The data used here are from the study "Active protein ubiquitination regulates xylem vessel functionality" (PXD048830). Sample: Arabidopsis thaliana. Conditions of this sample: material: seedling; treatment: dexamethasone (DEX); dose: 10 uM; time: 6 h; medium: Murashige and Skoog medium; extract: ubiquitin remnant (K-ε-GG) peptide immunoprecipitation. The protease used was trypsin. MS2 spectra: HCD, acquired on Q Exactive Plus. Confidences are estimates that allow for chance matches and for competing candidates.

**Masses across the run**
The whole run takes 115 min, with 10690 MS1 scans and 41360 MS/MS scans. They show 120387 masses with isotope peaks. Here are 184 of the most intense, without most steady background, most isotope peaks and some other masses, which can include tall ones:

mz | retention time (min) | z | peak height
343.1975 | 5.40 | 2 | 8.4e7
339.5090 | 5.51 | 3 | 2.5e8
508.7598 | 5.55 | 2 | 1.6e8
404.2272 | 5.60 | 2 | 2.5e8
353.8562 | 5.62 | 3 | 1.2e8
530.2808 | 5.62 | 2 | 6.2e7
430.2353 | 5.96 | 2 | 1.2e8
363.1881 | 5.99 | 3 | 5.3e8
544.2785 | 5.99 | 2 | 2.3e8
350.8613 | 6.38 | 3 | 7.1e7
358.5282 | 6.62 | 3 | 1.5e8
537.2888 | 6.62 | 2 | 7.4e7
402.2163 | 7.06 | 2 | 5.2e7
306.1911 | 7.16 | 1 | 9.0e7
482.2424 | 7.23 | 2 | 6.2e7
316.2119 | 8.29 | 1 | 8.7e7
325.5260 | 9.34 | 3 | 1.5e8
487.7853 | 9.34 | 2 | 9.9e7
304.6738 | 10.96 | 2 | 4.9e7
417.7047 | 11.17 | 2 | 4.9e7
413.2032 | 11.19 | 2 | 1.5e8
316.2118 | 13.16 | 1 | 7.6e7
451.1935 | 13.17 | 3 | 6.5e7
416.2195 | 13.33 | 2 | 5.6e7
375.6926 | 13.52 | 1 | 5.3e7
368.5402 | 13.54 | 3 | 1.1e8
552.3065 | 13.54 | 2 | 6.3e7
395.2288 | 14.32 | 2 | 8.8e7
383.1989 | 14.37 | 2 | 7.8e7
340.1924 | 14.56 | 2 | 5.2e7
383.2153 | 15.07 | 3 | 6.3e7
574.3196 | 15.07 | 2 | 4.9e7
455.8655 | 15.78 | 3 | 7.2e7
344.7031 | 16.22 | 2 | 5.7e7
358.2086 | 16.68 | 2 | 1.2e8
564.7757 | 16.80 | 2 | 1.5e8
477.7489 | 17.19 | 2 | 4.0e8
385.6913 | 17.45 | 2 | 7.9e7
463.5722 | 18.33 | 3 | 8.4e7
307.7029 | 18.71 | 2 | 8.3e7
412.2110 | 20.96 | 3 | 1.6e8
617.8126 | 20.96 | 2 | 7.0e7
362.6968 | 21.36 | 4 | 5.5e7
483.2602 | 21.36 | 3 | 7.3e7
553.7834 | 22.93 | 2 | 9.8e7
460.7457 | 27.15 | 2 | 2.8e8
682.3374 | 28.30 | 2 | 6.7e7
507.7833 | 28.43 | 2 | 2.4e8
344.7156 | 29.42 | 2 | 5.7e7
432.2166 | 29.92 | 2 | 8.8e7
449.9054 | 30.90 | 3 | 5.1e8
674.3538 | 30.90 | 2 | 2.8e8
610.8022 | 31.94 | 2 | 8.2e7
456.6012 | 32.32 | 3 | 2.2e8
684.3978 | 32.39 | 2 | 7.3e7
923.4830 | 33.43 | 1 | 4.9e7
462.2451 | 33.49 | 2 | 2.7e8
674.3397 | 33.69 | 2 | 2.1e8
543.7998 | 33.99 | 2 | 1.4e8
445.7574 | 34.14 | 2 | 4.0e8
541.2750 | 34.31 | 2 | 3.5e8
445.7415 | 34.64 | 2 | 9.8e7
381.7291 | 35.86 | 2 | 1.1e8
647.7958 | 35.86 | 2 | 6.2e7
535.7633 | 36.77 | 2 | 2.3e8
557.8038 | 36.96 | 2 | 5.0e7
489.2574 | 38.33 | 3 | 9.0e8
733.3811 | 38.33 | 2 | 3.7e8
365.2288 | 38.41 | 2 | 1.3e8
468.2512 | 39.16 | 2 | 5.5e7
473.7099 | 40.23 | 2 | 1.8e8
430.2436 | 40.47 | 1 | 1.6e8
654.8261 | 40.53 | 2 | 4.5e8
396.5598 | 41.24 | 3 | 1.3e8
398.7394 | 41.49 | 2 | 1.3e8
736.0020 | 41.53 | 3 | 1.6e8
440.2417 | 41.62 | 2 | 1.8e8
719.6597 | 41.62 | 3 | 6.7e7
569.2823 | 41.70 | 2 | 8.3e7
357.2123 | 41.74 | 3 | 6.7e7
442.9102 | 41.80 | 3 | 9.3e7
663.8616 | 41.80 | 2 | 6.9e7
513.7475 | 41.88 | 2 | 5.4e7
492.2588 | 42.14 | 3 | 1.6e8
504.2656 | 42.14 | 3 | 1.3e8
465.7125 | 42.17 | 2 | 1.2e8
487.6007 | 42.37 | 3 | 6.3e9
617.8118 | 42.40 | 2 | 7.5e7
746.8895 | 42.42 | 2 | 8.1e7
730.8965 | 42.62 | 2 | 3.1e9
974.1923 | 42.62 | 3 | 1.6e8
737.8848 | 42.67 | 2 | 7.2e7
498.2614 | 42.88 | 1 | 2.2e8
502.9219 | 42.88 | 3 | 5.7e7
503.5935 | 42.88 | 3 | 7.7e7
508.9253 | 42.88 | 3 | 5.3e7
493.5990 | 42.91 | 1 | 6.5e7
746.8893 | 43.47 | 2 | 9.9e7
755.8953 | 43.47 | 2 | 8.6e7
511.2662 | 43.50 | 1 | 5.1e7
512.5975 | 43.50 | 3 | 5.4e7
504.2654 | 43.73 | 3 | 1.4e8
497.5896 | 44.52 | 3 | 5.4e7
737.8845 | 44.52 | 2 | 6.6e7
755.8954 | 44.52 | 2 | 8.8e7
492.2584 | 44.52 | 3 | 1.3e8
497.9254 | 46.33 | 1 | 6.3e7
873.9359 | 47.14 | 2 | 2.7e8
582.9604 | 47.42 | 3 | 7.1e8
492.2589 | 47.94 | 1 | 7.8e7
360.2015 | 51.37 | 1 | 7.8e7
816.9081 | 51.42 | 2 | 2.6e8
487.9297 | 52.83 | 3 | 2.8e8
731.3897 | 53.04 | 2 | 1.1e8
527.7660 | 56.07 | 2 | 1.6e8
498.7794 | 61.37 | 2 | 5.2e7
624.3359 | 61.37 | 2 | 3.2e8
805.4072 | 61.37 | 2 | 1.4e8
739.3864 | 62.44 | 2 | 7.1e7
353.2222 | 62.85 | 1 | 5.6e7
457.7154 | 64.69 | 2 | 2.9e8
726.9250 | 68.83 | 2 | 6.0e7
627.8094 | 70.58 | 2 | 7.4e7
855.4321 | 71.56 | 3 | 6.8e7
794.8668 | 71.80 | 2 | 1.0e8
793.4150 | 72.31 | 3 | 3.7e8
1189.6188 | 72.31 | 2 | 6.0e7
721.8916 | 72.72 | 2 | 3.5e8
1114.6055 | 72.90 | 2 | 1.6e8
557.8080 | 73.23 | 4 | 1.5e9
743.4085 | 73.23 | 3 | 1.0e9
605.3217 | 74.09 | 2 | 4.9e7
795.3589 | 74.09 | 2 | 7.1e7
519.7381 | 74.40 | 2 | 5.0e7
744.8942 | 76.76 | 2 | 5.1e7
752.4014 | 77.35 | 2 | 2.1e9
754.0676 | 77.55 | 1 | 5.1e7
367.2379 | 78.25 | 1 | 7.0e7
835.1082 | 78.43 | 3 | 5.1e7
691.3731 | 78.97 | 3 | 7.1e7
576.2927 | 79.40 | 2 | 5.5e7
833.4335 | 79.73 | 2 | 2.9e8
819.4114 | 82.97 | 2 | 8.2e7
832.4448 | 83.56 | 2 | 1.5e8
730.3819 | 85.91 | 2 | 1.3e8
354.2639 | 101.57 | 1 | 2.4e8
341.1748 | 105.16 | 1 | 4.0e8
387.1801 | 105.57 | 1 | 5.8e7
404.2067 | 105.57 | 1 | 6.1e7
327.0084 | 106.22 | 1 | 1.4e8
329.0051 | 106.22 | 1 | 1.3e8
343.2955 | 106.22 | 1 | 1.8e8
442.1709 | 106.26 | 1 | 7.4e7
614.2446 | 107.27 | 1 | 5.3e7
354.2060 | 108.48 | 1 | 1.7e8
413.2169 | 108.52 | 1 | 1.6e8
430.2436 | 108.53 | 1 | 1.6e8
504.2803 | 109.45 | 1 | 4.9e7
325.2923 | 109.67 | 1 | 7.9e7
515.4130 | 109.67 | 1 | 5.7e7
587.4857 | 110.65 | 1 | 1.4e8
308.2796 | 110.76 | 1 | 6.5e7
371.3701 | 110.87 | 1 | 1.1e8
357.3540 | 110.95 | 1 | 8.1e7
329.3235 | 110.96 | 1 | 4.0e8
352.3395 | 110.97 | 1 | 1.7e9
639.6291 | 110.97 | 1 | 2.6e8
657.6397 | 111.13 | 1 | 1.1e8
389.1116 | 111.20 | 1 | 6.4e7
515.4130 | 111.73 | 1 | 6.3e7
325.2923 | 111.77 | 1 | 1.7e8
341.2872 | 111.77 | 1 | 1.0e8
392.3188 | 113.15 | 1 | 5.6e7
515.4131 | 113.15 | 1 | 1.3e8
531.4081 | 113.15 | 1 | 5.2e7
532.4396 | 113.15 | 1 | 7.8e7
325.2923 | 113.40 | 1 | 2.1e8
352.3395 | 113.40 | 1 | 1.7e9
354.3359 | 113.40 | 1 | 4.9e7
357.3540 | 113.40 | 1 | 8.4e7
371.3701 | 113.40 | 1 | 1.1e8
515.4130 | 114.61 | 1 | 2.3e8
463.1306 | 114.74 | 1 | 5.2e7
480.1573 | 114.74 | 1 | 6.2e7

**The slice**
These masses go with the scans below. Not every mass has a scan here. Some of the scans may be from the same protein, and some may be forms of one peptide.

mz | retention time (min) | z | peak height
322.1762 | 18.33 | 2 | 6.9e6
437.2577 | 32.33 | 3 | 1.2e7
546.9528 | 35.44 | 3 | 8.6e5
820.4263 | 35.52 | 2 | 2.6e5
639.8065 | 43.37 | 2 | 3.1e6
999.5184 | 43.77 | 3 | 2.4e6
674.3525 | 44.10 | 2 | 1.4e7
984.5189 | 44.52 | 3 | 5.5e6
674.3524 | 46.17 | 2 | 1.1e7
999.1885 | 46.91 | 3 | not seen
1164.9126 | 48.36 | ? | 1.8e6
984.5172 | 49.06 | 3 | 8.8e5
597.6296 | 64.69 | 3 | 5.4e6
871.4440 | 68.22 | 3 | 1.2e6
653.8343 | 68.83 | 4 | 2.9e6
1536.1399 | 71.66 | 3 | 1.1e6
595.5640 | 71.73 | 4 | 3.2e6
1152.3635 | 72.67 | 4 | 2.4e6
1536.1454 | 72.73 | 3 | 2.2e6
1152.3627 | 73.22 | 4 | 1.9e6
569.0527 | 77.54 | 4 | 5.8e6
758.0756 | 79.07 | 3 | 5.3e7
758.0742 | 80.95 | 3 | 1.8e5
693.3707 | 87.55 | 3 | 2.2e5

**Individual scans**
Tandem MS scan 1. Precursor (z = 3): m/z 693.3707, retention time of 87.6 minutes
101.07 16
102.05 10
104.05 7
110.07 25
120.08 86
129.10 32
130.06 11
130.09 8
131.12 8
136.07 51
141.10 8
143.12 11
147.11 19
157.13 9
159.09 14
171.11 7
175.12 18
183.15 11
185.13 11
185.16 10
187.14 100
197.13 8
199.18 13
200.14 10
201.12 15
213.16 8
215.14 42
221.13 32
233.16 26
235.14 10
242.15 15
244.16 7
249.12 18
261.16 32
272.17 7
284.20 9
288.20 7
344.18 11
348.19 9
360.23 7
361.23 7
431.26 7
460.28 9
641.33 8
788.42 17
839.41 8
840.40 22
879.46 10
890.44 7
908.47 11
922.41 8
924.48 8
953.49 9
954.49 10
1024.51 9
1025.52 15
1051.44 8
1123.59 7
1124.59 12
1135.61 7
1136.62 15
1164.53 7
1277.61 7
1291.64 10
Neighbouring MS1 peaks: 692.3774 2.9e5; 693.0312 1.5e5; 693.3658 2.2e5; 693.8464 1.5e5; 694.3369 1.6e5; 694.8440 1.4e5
Possible peptides:
1. TITLEVQSSDTIDNVK[+114.0429]AK at M+2, 80%
Protein: a variant or close relative of Ubiquitin-NEDD8-like protein RUB2 (RUB2, Q8RUC6), if the peptide is right
Fragment assignments: 147.11: y1 +K; 460.28: y3 +K[+114.0429]A; 788.42: y6 +DNV; 1291.64: y11; 215.14: b2 +TI; 129.10: y1-H2O; 130.09: y1-NH3; 200.14: y2-H2O; 201.12: y2-NH3; 197.13: b2-H2O; 187.14: a2; 344.18: internal TLE; 101.07: imm(Q); 102.05: imm(E)

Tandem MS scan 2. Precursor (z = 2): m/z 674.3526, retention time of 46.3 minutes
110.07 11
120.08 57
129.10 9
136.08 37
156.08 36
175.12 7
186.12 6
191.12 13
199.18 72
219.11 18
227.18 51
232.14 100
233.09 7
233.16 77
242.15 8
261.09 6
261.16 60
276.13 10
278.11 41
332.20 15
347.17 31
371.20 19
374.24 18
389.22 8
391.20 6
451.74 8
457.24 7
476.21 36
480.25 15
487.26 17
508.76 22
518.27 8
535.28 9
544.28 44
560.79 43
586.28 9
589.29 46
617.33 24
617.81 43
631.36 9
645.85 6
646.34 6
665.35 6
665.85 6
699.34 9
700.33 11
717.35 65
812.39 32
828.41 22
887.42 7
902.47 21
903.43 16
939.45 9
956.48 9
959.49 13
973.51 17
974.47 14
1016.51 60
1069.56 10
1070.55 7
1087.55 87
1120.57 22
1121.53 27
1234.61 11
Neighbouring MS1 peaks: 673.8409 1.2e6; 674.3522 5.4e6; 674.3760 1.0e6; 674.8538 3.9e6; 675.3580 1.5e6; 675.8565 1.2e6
Possible peptides:
1. LIFAGEQLEDGR, 90%
Protein: a variant or close relative of Ubiquitin-NEDD8-like protein RUB2 (RUB2, Q8RUC6)
Fragment assignments: 175.12: y1 +R; 232.14: y2 +G; 347.17: y3 +D; 476.21: y4 +E; 589.29: y5 +L; 717.35: y6 +Q; 1234.61: y11; 227.18: b2 +LI; 374.24: b3 +F; 699.34: y6-H2O; 700.33: y6-NH3; 199.18: a2; 665.35: precursor-H2O(2+); 191.12: internal FA-CO; 219.11: internal FA; 233.16: internal IF-CO; 242.15: internal QL; 261.16: internal IF; 276.13: internal FAG; 332.20: internal IFA; 389.22: internal IFAG; 120.08: imm(F); 665.85: precursor-H2O(2+) isotope

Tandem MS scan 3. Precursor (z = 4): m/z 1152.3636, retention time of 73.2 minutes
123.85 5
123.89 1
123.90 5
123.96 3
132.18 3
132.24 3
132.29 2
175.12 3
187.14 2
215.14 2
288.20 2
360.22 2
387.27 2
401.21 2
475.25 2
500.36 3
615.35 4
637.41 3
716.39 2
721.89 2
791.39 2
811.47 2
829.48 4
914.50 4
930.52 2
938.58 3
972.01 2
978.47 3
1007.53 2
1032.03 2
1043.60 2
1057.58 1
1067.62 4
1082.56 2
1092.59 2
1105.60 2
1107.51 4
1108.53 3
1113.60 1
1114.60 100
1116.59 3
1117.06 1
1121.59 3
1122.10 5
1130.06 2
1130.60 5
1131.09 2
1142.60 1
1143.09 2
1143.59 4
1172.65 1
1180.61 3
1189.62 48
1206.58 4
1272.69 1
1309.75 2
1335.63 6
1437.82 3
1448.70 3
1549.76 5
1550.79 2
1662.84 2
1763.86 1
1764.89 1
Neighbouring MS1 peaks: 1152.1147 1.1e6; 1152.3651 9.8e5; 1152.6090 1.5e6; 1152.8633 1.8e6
Possible peptides:
1. EGIPPDQQWLIFAGKQLEDGRTLADYNIQK[+114.0429]ESTLHLVLR, 90%
Protein: a variant or close relative of Ubiquitin-NEDD8-like protein RUB2 (RUB2, Q8RUC6)
Fragment assignments: 175.12: y1 +R; 288.20: y2 +L; 387.27: y3 +V; 500.36: y4 +L; 637.41: y5 +H; 938.58: y8 +STL; 1067.62: y9 +E; 1309.75: y10 +K[+114.0429]; 1437.82: y11 +Q; 914.50: y14(2+) +YNI; 972.01: y15(2+) +D; 1007.53: y16(2+) +A; 1114.60: y18(2+) +TL; 1180.61: b30(3+); 1105.60: y18-H2O(2+); 187.14: internal TL-CO; 215.14: internal TL

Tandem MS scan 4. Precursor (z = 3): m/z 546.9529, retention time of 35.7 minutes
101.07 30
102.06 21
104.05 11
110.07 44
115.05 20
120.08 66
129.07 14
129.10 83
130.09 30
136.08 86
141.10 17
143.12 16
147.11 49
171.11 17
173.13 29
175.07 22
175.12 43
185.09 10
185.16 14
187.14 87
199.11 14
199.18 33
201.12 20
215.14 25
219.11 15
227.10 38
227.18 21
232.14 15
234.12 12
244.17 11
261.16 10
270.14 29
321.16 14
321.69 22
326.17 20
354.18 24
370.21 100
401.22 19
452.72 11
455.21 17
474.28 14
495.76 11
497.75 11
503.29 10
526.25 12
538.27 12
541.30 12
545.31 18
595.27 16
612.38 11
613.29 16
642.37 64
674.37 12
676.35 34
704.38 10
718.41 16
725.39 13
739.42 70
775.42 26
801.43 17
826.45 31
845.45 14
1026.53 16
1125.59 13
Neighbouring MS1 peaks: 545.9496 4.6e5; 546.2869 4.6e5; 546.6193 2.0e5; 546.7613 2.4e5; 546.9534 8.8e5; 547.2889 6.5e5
Possible peptides:
1. SSLPEVEASPPAGK[+114.0429]R, 99%
Protein: Dynein light chain (AT9943_LOCUS15736, A0A7G2EYE7)
Fragment assignments: 175.12: y1 +R; 474.28: y3 +GK[+114.0429]; 545.31: y4 +A; 642.37: y5 +P; 321.69: y5(2+); 739.42: y6 +P; 370.21: y6(2+); 826.45: y7 +S; 1026.53: y9 +EA; 1125.59: y10 +V; 676.35: y12(2+) +PE; 175.07: b2 +SS; 270.14: b3-H2O; 326.17: internal PEV; 455.21: internal PEVE; 526.25: internal PEVEA; 613.29: internal PEVEAS; 102.06: imm(E)

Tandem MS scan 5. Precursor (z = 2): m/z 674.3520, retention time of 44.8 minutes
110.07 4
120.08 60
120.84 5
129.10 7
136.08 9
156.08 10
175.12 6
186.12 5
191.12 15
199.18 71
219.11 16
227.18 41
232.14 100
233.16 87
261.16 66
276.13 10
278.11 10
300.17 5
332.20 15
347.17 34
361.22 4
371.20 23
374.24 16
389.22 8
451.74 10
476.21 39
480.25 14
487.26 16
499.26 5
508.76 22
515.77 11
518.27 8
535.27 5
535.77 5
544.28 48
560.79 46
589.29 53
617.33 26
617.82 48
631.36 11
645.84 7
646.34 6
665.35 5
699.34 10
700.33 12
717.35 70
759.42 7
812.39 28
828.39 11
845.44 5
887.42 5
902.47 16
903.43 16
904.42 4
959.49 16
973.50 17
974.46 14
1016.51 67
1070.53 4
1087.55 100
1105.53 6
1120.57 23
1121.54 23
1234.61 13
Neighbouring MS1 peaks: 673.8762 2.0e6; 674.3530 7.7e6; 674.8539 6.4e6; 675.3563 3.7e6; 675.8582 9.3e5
The same precursor as scan 2, but 2 min earlier. The peaks in common include scan 2's b3, y1, y2, y3, y4, y5, y6 and y11.
Possible peptides:
1. LIFAGEQLEDGR, 99%
Protein: a variant or close relative of Ubiquitin-NEDD8-like protein RUB2 (RUB2, Q8RUC6)
Fragment assignments: 175.12: y1 +R; 232.14: y2 +G; 347.17: y3 +D; 476.21: y4 +E; 589.29: y5 +L; 717.35: y6 +Q; 974.46: y9 +AGE; 1121.54: y10 +F; 1234.61: y11 +I; 617.82: y11(2+); 227.18: b2 +LI; 374.24: b3 +F; 631.36: b6 +AGE; 759.42: b7 +Q; 699.34: y6-H2O; 700.33: y6-NH3; 828.39: y7-H2O; 199.18: a2; 665.35: precursor-H2O(2+); 191.12: internal FA-CO; 219.11: internal FA; 233.16: internal IF-CO; 261.16: internal IF; 276.13: internal FAG; 332.20: internal IFA; 389.22: internal IFAG; 120.08: imm(F)

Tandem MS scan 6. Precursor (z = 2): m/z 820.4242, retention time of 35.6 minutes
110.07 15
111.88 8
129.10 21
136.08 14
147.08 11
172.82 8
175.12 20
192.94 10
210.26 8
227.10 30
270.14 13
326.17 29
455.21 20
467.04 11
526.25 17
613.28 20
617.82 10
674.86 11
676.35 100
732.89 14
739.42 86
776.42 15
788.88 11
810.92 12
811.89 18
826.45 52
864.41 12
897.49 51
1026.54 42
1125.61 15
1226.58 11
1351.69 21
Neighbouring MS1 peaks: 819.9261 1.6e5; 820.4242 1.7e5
Possible peptides:
1. SSLPEVEASPPAGK[+114.0429]R at M+1, 99%
Protein: Dynein light chain (AT9943_LOCUS15736, A0A7G2EYE7)
Fragment assignments: 175.12: y1 +R; 739.42: y6; 826.45: y7 +S; 897.49: y8 +A; 1026.54: y9 +E; 1125.61: y10 +V; 1351.69: y12 +PE; 676.35: y12(2+); 732.89: y13(2+) +L; 776.42: y14(2+) +S; 270.14: b3-H2O; 147.08: a2; 810.92: precursor-H2O(2+); 227.10: internal PE; 326.17: internal PEV; 455.21: internal PEVE; 526.25: internal PEVEA; 613.28: internal PEVEAS

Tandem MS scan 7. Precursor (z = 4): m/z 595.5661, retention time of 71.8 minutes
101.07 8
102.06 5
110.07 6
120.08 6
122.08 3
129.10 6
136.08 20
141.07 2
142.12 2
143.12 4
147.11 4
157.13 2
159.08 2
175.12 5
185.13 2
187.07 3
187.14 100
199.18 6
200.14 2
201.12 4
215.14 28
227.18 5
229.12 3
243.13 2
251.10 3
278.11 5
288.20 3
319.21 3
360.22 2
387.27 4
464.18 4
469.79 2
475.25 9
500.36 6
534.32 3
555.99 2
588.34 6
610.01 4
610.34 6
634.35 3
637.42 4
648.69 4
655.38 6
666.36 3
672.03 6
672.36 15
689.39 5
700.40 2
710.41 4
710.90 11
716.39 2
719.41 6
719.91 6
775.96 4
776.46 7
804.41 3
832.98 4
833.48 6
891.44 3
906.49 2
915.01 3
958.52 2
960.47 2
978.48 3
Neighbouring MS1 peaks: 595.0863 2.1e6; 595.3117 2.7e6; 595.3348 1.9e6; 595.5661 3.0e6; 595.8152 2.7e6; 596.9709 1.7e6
Possible peptides:
1. TLTGK[+114.0429]TITLEVQSSDTIDNVK at M+2, 90%
2. TLTGK[+114.0429]TITLEVQ[+0.9840]SSDTIDNVK at M+1, 5%
Either deamidation, or the instrument picked a heavier isotope.
Protein: a variant or close relative of Ubiquitin-NEDD8-like protein RUB2 (RUB2, Q8RUC6)
Fragment assignments under the best match: 147.11: y1 +K; 360.22: y3 +NV; 475.25: y4 +D; 588.34: y5 +I; 689.39: y6 +T; 804.41: y7 +D; 891.44: y8 +S; 978.48: y9 +S; 215.14: b2 +TL; 716.39: b6; 700.40: b12(2+); 129.10: y1-H2O; 672.36: y6-NH3; 960.47: y9-H2O; 187.14: a2; 141.07: internal TG-H2O; 159.08: internal TG; 201.12: internal EV-CO; 229.12: internal EV; 101.07: imm(Q); 102.06: imm(E)

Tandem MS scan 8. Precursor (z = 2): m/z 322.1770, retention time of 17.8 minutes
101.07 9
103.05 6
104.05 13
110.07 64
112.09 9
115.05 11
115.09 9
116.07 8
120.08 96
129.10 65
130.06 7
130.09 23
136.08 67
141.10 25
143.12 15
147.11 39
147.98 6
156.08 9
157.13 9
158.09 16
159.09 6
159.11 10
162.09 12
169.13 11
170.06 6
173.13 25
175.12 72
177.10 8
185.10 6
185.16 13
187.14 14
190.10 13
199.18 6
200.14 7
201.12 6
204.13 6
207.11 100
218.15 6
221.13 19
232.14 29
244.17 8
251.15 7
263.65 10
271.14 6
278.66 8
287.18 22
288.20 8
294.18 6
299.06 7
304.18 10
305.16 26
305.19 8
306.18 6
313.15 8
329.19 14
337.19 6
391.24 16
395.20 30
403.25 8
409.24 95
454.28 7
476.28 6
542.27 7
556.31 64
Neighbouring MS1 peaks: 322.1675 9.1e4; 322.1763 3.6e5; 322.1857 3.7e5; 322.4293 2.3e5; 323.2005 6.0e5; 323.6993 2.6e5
Possible peptides: not identified

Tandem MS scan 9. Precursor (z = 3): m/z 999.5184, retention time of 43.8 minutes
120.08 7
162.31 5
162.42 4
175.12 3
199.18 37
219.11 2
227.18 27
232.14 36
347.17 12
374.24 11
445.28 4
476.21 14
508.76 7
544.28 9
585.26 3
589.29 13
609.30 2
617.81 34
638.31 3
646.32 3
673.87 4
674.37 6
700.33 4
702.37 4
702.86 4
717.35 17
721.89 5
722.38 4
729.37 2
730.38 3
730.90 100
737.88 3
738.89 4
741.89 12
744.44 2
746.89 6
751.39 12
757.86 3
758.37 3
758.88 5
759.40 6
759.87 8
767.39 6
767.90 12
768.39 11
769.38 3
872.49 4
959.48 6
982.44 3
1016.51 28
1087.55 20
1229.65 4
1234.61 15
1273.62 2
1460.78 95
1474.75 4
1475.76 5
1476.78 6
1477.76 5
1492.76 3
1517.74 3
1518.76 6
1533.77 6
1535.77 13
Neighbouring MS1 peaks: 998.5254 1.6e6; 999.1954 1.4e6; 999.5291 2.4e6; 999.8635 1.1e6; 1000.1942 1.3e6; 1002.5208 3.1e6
Possible peptides:
1. IQDKEGIPPDQQWLIFAGK[+114.0429]QLEDGR at M+1, 99%
Protein: a variant or close relative of Ubiquitin-NEDD8-like protein RUB2 (RUB2, Q8RUC6)
Fragment assignments: 175.12: y1 +R; 232.14: y2 +G; 347.17: y3 +D; 476.21: y4 +E; 589.29: y5 +L; 717.35: y6 +Q; 959.48: y7 +K[+114.0429]; 1016.51: y8 +G; 508.76: y8(2+); 1087.55: y9 +A; 544.28: y9(2+); 1234.61: y10 +F; 617.81: y10(2+); 1460.78: y12 +LI; 730.90: y12(2+); 700.33: y6-NH3; 721.89: y12-H2O(2+); 722.38: y12-NH3(2+); 767.39: b7-NH3; 1517.74: b13-H2O; 759.87: b13-NH3(2+); 199.18: internal LI-CO; 219.11: internal FA; 227.18: internal LI; 374.24: internal LIF; 445.28: internal LIFA; 120.08: imm(F); 768.39: b7-NH3 isotope; 1518.76: b13-H2O isotope

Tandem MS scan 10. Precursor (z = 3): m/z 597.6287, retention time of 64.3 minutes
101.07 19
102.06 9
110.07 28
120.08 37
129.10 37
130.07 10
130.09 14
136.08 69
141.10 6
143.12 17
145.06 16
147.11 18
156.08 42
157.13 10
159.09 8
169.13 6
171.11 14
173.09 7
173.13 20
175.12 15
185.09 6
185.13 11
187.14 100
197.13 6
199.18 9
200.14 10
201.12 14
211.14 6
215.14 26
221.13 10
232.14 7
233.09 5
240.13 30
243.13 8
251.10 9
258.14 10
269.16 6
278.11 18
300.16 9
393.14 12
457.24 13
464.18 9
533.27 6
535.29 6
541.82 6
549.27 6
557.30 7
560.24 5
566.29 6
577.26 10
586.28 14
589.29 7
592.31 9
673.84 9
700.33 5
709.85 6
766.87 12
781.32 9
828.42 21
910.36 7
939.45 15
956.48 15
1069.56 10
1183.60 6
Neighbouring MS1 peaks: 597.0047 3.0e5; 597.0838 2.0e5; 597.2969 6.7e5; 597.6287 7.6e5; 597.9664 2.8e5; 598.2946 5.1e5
Possible peptides:
1. TLDDYNIQK[+114.0429]ESTLH, 90%
Protein: a variant or close relative of Ubiquitin-NEDD8-like protein RUB2 (RUB2, Q8RUC6)
Fragment assignments: 156.08: y1 +H; 269.16: y2 +L; 457.24: y4 +ST; 586.28: y5 +E; 828.42: y6 +K[+114.0429]; 956.48: y7 +Q; 1069.56: y8 +I; 535.29: y8(2+); 1183.60: y9 +N; 592.31: y9(2+); 673.84: y10(2+) +Y; 215.14: b2 +TL; 939.45: y7-NH3; 197.13: b2-H2O; 187.14: a2; 278.11: internal YN; 393.14: internal DYN; 101.07: imm(Q); 102.06: imm(E); 110.07: imm(H); 136.08: imm(Y)

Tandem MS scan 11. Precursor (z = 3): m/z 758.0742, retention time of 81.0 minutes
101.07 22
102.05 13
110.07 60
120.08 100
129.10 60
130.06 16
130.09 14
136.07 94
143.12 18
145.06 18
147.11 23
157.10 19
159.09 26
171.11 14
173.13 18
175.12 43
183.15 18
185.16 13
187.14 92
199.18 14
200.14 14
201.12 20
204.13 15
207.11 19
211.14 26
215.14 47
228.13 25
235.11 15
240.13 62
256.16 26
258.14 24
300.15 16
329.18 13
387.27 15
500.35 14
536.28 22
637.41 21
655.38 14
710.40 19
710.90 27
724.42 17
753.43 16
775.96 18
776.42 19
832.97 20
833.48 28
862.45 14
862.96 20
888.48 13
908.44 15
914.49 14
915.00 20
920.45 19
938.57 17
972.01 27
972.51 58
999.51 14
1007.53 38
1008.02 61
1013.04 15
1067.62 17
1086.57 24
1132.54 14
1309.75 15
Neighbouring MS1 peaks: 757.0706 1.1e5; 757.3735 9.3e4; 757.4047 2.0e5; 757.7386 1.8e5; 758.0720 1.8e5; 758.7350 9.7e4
Relative to scan 10, this peptide measures about 481.34 Da heavier. Recurring here: scan 10's b2. Moved by the same mass, divided by the ion's charge: scan 10's y1 to 637.41 (y5 here), y4 to 938.57 (y8 here), y5 to 1067.62 (y9 here), y6 to 1309.75 (y10 here), y8(2+) to 775.96 (y12(2+) here).
Possible peptides:
1. TLDDYNIQK[+114.0429]ESTLHLVLR, 90%
Protein: a variant or close relative of Ubiquitin-NEDD8-like protein RUB2 (RUB2, Q8RUC6)
Fragment assignments: 175.12: y1 +R; 387.27: y3 +VL; 500.35: y4 +L; 637.41: y5 +H; 938.57: y8 +STL; 1067.62: y9 +E; 1309.75: y10 +K[+114.0429]; 655.38: y10(2+); 775.96: y12(2+) +IQ; 832.97: y13(2+) +N; 914.49: y14(2+) +Y; 972.01: y15(2+) +D; 215.14: b2 +TL; 710.40: y11-H2O(2+); 710.90: y11-NH3(2+); 187.14: a2; 101.07: imm(Q); 102.05: imm(E); 110.07: imm(H); 136.07: imm(Y); 833.48: y13(2+) isotope; 915.00: y14(2+) isotope; 972.51: y15(2+) isotope

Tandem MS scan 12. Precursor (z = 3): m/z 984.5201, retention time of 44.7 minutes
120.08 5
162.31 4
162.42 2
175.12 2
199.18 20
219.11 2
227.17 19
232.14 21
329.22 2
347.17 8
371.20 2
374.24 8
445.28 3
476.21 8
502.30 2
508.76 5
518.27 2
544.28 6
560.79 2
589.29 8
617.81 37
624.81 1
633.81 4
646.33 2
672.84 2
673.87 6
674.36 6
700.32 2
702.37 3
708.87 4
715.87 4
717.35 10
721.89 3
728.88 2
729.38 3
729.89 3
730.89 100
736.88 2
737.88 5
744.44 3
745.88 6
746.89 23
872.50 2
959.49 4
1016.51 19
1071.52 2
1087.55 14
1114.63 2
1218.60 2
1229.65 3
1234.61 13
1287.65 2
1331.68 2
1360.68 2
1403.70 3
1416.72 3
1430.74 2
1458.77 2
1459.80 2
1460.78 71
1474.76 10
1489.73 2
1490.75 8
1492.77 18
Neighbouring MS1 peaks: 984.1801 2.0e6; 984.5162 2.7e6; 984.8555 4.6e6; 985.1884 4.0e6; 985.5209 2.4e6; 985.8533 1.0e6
Possible peptides:
1. IQDKEGVPPDQQRLIFAGK[+114.0429]QLEDGR, 99%
Protein: a variant or close relative of Ubiquitin-NEDD8-like protein RUB2 (RUB2, Q8RUC6)
Fragment assignments: 175.12: y1 +R; 232.14: y2 +G; 347.17: y3 +D; 476.21: y4 +E; 589.29: y5 +L; 717.35: y6 +Q; 959.49: y7 +K[+114.0429]; 1016.51: y8 +G; 508.76: y8(2+); 1087.55: y9 +A; 544.28: y9(2+); 1234.61: y10 +F; 617.81: y10(2+); 1460.78: y12 +LI; 730.89: y12(2+); 700.32: y6-NH3; 721.89: y12-H2O(2+); 1229.65: b21-H2O(2+); 199.18: internal LI-CO; 219.11: internal FA; 227.17: internal LI; 371.20: internal K[+114.0429]Q; 374.24: internal LIF; 445.28: internal LIFA; 518.27: internal FAGK[+114.0429]; 120.08: imm(F)

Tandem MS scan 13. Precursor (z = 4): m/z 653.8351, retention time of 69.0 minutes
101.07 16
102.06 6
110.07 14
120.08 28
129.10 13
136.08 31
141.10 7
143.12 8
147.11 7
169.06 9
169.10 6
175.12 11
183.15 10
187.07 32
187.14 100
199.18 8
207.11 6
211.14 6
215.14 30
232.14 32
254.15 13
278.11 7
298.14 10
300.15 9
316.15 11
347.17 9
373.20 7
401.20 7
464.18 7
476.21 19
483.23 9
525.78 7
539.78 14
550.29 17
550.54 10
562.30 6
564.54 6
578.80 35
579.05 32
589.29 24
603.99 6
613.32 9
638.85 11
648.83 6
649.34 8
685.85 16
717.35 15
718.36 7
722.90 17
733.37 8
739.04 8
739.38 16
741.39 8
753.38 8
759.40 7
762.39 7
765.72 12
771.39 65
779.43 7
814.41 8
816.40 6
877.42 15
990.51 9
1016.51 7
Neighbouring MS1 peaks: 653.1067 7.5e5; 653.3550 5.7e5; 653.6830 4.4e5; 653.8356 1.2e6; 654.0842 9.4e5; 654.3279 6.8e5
Possible peptides:
1. EWIPPDQ[+0.9840]QRLIFAGK[+114.0429]QLEDGR at M+1, 35%
2. EWIPPDQQ[+0.9840]RLIFAGK[+114.0429]QLEDGR at M+1, 35%
3. EWIPPDQQRLIFAGK[+114.0429]QLEDGR at M+2, 20%
Either deamidation, or the instrument picked a heavier isotope.
Protein: a variant or close relative of Ubiquitin-NEDD8-like protein RUB2 (RUB2, Q8RUC6)
Fragment assignments under the best match: 175.12: y1 +R; 232.14: y2 +G; 347.17: y3 +D; 476.21: y4 +E; 589.29: y5 +L; 717.35: y6 +Q; 1016.51: y8 +GK[+114.0429]; 102.06: a1; 101.07: imm(Q); 120.08: imm(F)

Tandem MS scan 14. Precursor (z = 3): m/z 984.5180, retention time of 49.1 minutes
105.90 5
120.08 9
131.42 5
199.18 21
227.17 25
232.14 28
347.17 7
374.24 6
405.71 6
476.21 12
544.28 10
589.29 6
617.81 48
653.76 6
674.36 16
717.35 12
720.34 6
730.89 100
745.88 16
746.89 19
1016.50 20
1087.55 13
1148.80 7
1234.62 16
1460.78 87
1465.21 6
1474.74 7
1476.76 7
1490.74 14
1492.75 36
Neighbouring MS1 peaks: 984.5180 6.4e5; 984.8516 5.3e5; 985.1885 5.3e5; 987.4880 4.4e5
The same precursor as scan 12, but 4 min later. Shared peaks include scan 12's y6, y8, y9, y9(2+), y10, y10(2+), y12 and y12(2+).
Possible peptides:
1. IQDKEGVPPDQQRLIFAGK[+114.0429]QLEDGR, 90%
Protein: a variant or close relative of Ubiquitin-NEDD8-like protein RUB2 (RUB2, Q8RUC6)
Fragment assignments: 232.14: y2 +GR; 347.17: y3 +D; 476.21: y4 +E; 589.29: y5 +L; 717.35: y6 +Q; 1016.50: y8 +GK[+114.0429]; 1087.55: y9 +A; 544.28: y9(2+); 1234.62: y10 +F; 617.81: y10(2+); 674.36: y11(2+) +I; 1460.78: y12 +L; 730.89: y12(2+); 1474.74: b13-NH3; 199.18: internal LI-CO; 227.17: internal LI; 374.24: internal LIF; 120.08: imm(F)

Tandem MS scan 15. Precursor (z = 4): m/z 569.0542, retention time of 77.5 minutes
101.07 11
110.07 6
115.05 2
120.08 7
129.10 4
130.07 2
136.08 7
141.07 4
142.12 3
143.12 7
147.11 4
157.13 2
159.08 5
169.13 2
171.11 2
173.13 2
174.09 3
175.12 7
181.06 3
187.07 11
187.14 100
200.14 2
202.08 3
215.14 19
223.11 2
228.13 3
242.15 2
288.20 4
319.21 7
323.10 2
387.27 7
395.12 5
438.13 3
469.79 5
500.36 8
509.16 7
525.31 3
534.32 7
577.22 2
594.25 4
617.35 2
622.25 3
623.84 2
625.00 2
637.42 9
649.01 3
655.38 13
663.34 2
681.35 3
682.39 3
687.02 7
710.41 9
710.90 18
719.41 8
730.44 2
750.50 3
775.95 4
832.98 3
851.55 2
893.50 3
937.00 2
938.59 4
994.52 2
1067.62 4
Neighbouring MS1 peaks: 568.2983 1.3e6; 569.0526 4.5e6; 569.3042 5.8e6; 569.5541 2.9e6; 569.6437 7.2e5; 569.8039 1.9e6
Possible peptides:
1. TLDDYNIQK[+114.0429]ESTLHLVLR at M+1, 99%
Protein: a variant or close relative of Ubiquitin-NEDD8-like protein RUB2 (RUB2, Q8RUC6)
Fragment assignments: 175.12: y1 +R; 288.20: y2 +L; 387.27: y3 +V; 500.36: y4 +L; 637.42: y5 +H; 319.21: y5(2+); 750.50: y6 +L; 851.55: y7 +T; 938.59: y8 +S; 469.79: y8(2+); 1067.62: y9 +E; 534.32: y9(2+); 655.38: y10(2+) +K[+114.0429]; 719.41: y11(2+) +Q; 775.95: y12(2+) +I; 832.98: y13(2+) +N; 215.14: b2 +TL; 525.31: y9-H2O(2+); 710.41: y11-H2O(2+); 710.90: y11-NH3(2+); 187.14: a2; 200.14: internal NI-CO; 228.13: internal NI; 242.15: internal IQ; 101.07: imm(Q); 110.07: imm(H); 136.08: imm(Y)

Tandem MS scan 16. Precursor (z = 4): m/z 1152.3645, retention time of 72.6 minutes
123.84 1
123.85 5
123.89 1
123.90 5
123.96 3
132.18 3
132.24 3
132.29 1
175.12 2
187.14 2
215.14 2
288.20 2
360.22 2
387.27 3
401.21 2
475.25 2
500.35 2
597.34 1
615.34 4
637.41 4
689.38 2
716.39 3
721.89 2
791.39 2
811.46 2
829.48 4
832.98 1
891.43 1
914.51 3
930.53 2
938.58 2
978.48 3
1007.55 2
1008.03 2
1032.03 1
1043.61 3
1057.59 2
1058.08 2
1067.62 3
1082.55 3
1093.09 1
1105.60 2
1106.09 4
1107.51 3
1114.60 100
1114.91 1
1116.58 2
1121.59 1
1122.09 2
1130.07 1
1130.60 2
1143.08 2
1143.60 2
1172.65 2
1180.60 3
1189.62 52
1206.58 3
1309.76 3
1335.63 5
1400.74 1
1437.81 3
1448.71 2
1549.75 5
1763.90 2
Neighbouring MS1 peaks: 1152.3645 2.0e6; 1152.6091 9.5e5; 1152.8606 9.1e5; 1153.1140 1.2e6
Same precursor as scan 3. The peaks in common include scan 3's y5, y8, y9, y10, y11, y14(2+), y16(2+) and y18(2+).
Possible peptides:
1. EGIPPDQQWLIFAGKQLEDGRTLADYNIQK[+114.0429]ESTLHLVLR, 90%
Protein: a variant or close relative of Ubiquitin-NEDD8-like protein RUB2 (RUB2, Q8RUC6)
Fragment assignments: 175.12: y1 +R; 288.20: y2 +L; 387.27: y3 +V; 500.35: y4 +L; 637.41: y5 +H; 938.58: y8 +STL; 1067.62: y9 +E; 1309.76: y10 +K[+114.0429]; 1437.81: y11 +Q; 832.98: y13(2+) +NI; 914.51: y14(2+) +Y; 1007.55: y16(2+) +AD; 1114.60: y18(2+) +TL; 1180.60: b30(3+); 1105.60: y18-H2O(2+); 1106.09: y18-NH3(2+); 187.14: internal TL-CO; 215.14: internal TL

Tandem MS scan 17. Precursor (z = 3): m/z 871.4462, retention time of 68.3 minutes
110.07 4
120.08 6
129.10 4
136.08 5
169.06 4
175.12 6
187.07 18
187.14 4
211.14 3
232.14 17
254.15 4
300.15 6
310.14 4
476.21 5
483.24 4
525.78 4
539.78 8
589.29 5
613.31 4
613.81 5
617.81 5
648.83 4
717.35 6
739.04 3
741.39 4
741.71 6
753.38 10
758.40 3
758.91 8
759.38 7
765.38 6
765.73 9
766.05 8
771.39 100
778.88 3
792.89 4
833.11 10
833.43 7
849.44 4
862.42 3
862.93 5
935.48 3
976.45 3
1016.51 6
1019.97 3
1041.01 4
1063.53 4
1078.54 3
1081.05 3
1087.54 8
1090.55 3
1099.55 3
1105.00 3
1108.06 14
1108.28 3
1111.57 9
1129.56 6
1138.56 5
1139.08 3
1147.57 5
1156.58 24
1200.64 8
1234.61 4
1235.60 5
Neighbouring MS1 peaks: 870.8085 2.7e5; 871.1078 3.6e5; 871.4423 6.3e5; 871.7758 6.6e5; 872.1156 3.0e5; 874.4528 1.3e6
Possible peptides:
1. EWIPPDQQ[+0.9840]RLIFAGK[+114.0429]QLEDGR at M+1, 35%
2. EWIPPDQ[+0.9840]QRLIFAGK[+114.0429]QLEDGR at M+1, 30%
3. EWIPPDQQRLIFAGK[+114.0429]QLEDGR at M+2, 20%
Either deamidation, or the instrument picked a heavier isotope.
Protein: a variant or close relative of Ubiquitin-NEDD8-like protein RUB2 (RUB2, Q8RUC6)
Fragment assignments under the best match: 175.12: y1 +R; 232.14: y2 +G; 476.21: y4 +ED; 589.29: y5 +L; 717.35: y6 +Q; 1016.51: y8 +GK[+114.0429]; 1087.54: y9 +A; 1234.61: y10 +F; 617.81: y10(2+); 120.08: imm(F)

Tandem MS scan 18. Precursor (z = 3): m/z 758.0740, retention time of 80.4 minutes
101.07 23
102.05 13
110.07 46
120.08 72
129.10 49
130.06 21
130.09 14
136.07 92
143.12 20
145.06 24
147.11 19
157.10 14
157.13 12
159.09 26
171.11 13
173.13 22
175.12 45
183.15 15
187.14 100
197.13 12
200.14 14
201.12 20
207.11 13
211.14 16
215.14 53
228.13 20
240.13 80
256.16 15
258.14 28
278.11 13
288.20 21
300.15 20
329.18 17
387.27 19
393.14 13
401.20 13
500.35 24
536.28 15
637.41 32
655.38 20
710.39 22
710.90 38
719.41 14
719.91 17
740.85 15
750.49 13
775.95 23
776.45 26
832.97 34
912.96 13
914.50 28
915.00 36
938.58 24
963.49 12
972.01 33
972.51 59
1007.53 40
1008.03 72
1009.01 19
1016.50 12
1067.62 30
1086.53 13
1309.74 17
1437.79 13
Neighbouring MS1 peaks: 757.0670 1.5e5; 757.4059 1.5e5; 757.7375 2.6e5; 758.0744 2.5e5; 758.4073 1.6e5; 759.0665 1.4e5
The same precursor as scan 11. The peaks in common include that scan's y8, y9, y10, y10(2+), y12(2+), y13(2+), y14(2+) and y15(2+).
Possible peptides:
1. TLDDYNIQK[+114.0429]ESTLHLVLR, 90%
Protein: a variant or close relative of Ubiquitin-NEDD8-like protein RUB2 (RUB2, Q8RUC6)
Fragment assignments: 175.12: y1 +R; 288.20: y2 +L; 387.27: y3 +V; 500.35: y4 +L; 637.41: y5 +H; 750.49: y6 +L; 938.58: y8 +ST; 1067.62: y9 +E; 1309.74: y10 +K[+114.0429]; 655.38: y10(2+); 1437.79: y11 +Q; 719.41: y11(2+); 775.95: y12(2+) +I; 832.97: y13(2+) +N; 914.50: y14(2+) +Y; 972.01: y15(2+) +D; 215.14: b2 +TL; 710.39: y11-H2O(2+); 710.90: y11-NH3(2+); 963.49: y15-NH3(2+); 197.13: b2-H2O; 187.14: a2; 200.14: internal NI-CO; 228.13: internal NI; 278.11: internal YN; 393.14: internal DYN; 101.07: imm(Q); 102.05: imm(E); 110.07: imm(H); 136.07: imm(Y); 719.91: y11(2+) isotope; 776.45: y12(2+) isotope; 915.00: y14(2+) isotope; 972.51: y15(2+) isotope

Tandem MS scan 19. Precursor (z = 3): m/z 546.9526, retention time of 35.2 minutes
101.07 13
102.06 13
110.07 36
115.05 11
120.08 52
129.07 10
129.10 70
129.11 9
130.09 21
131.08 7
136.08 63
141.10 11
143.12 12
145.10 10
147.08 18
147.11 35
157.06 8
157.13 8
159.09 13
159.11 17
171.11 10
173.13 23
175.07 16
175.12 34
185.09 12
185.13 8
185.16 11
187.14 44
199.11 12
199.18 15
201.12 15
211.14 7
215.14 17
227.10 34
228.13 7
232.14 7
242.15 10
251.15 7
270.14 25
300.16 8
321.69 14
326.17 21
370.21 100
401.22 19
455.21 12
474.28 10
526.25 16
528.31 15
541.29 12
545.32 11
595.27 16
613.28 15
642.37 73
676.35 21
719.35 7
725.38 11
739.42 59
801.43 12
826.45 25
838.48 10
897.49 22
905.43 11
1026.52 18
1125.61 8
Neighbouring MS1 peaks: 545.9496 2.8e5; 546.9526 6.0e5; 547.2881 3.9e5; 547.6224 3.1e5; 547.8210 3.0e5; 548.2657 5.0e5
Same precursor as scan 4. Shared peaks include that scan's y4, y5, y5(2+), y6, y6(2+), y7, y9 and y12(2+).
Possible peptides:
1. SSLPEVEASPPAGK[+114.0429]R, 99%
Protein: Dynein light chain (AT9943_LOCUS15736, A0A7G2EYE7)
Fragment assignments: 175.12: y1 +R; 474.28: y3 +GK[+114.0429]; 545.32: y4 +A; 642.37: y5 +P; 321.69: y5(2+); 739.42: y6 +P; 370.21: y6(2+); 826.45: y7 +S; 897.49: y8 +A; 1026.52: y9 +E; 676.35: y12(2+) +PEV; 175.07: b2 +SS; 157.06: b2-H2O; 270.14: b3-H2O; 147.08: a2; 300.16: internal VEA; 326.17: internal PEV; 455.21: internal PEVE; 526.25: internal PEVEA; 613.28: internal PEVEAS; 102.06: imm(E)

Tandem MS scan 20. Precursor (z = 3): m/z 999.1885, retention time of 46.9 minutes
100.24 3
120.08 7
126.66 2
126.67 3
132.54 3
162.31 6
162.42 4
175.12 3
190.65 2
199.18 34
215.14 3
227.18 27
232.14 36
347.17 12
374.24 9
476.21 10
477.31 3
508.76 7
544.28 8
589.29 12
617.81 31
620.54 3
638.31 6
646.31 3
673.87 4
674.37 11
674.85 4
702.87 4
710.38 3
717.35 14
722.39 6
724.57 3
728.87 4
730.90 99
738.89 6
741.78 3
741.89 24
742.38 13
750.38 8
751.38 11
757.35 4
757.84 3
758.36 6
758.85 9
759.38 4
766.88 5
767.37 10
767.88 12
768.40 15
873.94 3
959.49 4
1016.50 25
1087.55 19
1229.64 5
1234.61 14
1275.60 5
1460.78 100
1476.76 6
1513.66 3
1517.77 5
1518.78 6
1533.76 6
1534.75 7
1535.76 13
Possible peptides:
1. IQDKEGIPPDQQWLIFAGK[+114.0429]QLEDGR, 90%
Protein: a variant or close relative of Ubiquitin-NEDD8-like protein RUB2 (RUB2, Q8RUC6)
Fragment assignments: 175.12: y1 +R; 232.14: y2 +G; 347.17: y3 +D; 476.21: y4 +E; 589.29: y5 +L; 717.35: y6 +Q; 959.49: y7 +K[+114.0429]; 1016.50: y8 +G; 508.76: y8(2+); 1087.55: y9 +A; 544.28: y9(2+); 1234.61: y10 +F; 617.81: y10(2+); 1460.78: y12 +LI; 730.90: y12(2+); 1535.76: b13; 722.39: y12-NH3(2+); 199.18: internal LI-CO; 227.18: internal LI; 374.24: internal LIF; 120.08: imm(F)

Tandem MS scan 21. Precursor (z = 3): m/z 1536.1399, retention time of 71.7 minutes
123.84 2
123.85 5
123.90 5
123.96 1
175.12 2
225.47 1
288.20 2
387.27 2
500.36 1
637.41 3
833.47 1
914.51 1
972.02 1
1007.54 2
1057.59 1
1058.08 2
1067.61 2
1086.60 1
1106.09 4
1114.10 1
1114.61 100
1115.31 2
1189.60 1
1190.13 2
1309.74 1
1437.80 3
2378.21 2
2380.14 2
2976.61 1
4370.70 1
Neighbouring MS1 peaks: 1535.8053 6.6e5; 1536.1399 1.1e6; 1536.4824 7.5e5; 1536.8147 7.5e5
Same neutral mass as scan 3, at another charge, but 2 min earlier. Recurring here: that scan's y5, y9, y10, y11, y14(2+), y15(2+), y16(2+) and y18(2+).
Possible peptides:
1. EGIPPDQQWLIFAGKQLEDGRTLADYNIQK[+114.0429]ESTLHLVLR, 90%
Protein: a variant or close relative of Ubiquitin-NEDD8-like protein RUB2 (RUB2, Q8RUC6)
Fragment assignments: 175.12: y1 +R; 288.20: y2 +L; 387.27: y3 +V; 500.36: y4 +L; 637.41: y5 +H; 1067.61: y9; 1309.74: y10 +K[+114.0429]; 1437.80: y11 +Q; 914.51: y14(2+) +YNI; 972.02: y15(2+) +D; 1007.54: y16(2+) +A; 1114.61: y18(2+) +TL; 1190.13: b21(2+); 1106.09: y18-NH3(2+)

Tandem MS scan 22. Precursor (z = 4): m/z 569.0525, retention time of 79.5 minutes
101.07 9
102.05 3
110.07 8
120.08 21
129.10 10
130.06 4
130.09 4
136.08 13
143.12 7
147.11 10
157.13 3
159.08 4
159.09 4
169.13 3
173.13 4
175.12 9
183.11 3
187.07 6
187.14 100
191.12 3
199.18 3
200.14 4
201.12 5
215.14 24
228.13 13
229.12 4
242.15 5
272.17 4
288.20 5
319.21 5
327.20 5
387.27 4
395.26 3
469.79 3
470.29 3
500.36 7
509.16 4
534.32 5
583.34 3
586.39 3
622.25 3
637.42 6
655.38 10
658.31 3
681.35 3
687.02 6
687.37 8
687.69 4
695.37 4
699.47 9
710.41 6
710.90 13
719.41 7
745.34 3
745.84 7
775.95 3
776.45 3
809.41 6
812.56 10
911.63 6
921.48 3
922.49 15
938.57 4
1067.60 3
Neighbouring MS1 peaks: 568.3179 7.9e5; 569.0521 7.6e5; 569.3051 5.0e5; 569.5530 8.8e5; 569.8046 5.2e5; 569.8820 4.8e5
Possible peptides:
1. TLDDYNIQK[+114.0429]ESTLHLVLR at M+1, 80%
2. TLDDYN[+0.9840]IQK[+114.0429]ESTLHLVLR, 20%
Either deamidation, or the instrument picked a heavier isotope.
Protein: a variant or close relative of Ubiquitin-NEDD8-like protein RUB2 (RUB2, Q8RUC6)
Fragment assignments under the best match: 175.12: y1 +R; 288.20: y2 +L; 387.27: y3 +V; 500.36: y4 +L; 637.42: y5 +H; 319.21: y5(2+); 938.57: y8 +STL; 469.79: y8(2+); 534.32: y9(2+) +E; 655.38: y10(2+) +K[+114.0429]; 719.41: y11(2+) +Q; 775.95: y12(2+) +I; 215.14: b2 +TL; 710.41: y11-H2O(2+); 710.90: y11-NH3(2+); 187.14: a2; 200.14: internal NI-CO; 201.12: internal LD-CO; 228.13: internal NI; 229.12: internal LD; 242.15: internal IQ; 101.07: imm(Q); 102.05: imm(E); 110.07: imm(H); 136.08: imm(Y); 470.29: y8(2+) isotope

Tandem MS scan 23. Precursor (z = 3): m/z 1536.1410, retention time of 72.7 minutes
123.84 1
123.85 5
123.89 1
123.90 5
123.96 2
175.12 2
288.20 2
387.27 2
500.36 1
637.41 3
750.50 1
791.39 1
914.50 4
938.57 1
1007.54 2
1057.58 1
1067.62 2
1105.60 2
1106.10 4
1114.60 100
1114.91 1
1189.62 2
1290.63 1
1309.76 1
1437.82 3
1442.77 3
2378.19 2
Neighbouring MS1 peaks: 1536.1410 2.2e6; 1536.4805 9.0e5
The same precursor as scan 21. Recurring here: scan 21's y4, y5, y9, y10, y11, y14(2+), y16(2+) and y18(2+).
Possible peptides:
1. EGIPPDQQWLIFAGKQLEDGRTLADYNIQK[+114.0429]ESTLHLVLR, 90%
Protein: a variant or close relative of Ubiquitin-NEDD8-like protein RUB2 (RUB2, Q8RUC6)
Fragment assignments: 175.12: y1 +R; 288.20: y2 +L; 387.27: y3 +V; 500.36: y4 +L; 637.41: y5 +H; 750.50: y6 +L; 938.57: y8 +ST; 1067.62: y9 +E; 1309.76: y10 +K[+114.0429]; 1437.82: y11 +Q; 914.50: y14(2+) +YNI; 1007.54: y16(2+) +AD; 1114.60: y18(2+) +TL; 1105.60: y18-H2O(2+); 1106.10: y18-NH3(2+)

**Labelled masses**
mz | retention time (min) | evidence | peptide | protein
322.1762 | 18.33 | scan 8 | no label | -
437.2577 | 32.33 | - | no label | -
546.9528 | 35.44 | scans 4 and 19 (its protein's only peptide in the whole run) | SSLPEVEASPPAGK[+114.0429]R | Dynein light chain (A0A7G2EYE7) (rests on one peptide)
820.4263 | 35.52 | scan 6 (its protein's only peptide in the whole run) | SSLPEVEASPPAGK[+114.0429]R at M+1 | Dynein light chain (A0A7G2EYE7) (rests on one peptide)
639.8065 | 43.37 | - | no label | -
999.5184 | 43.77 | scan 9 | IQDKEGIPPDQQWLIFAGK[+114.0429]QLEDGR at M+1 | a variant or close relative of RUB2
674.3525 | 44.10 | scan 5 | LIFAGEQLEDGR | a variant or close relative of RUB2
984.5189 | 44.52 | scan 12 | IQDKEGVPPDQQRLIFAGK[+114.0429]QLEDGR | a variant or close relative of RUB2
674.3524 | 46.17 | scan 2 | LIFAGEQLEDGR | a variant or close relative of RUB2
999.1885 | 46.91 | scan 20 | IQDKEGIPPDQQWLIFAGK[+114.0429]QLEDGR | a variant or close relative of RUB2
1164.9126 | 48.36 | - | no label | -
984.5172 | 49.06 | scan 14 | IQDKEGVPPDQQRLIFAGK[+114.0429]QLEDGR | a variant or close relative of RUB2
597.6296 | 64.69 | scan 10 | TLDDYNIQK[+114.0429]ESTLH | a variant or close relative of RUB2
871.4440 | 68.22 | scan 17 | EWIPPDQQ[+0.9840]RLIFAGK[+114.0429]QLEDGR at M+1 (uncertain) | a variant or close relative of RUB2
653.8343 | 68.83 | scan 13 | EWIPPDQ[+0.9840]QRLIFAGK[+114.0429]QLEDGR at M+1 (uncertain) | a variant or close relative of RUB2
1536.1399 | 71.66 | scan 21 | EGIPPDQQWLIFAGKQLEDGRTLADYNIQK[+114.0429]ESTLHLVLR | a variant or close relative of RUB2
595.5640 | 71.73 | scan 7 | TLTGK[+114.0429]TITLEVQSSDTIDNVK at M+2 | a variant or close relative of RUB2
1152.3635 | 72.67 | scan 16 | EGIPPDQQWLIFAGKQLEDGRTLADYNIQK[+114.0429]ESTLHLVLR | a variant or close relative of RUB2
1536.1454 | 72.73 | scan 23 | EGIPPDQQWLIFAGKQLEDGRTLADYNIQK[+114.0429]ESTLHLVLR | a variant or close relative of RUB2
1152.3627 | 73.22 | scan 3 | EGIPPDQQWLIFAGKQLEDGRTLADYNIQK[+114.0429]ESTLHLVLR | a variant or close relative of RUB2
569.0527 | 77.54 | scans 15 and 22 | TLDDYNIQK[+114.0429]ESTLHLVLR at M+1 | a variant or close relative of RUB2
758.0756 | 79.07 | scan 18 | TLDDYNIQK[+114.0429]ESTLHLVLR | a variant or close relative of RUB2
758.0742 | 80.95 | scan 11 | TLDDYNIQK[+114.0429]ESTLHLVLR | a variant or close relative of RUB2
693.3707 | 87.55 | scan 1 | TITLEVQSSDTIDNVK[+114.0429]AK at M+2 (uncertain) | a variant or close relative of RUB2, if the peptide is right

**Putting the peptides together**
- Scans 2, 3, 5, 7, 9, 10, 11, 12, 13, 14, 15, 16, 17, 18, 20, 21, 22 and 23: 8 peptides of Ubiquitin-NEDD8-like protein RUB2 (RUB2, Q8RUC6) or of its close relatives. Scan 1 may belong here too.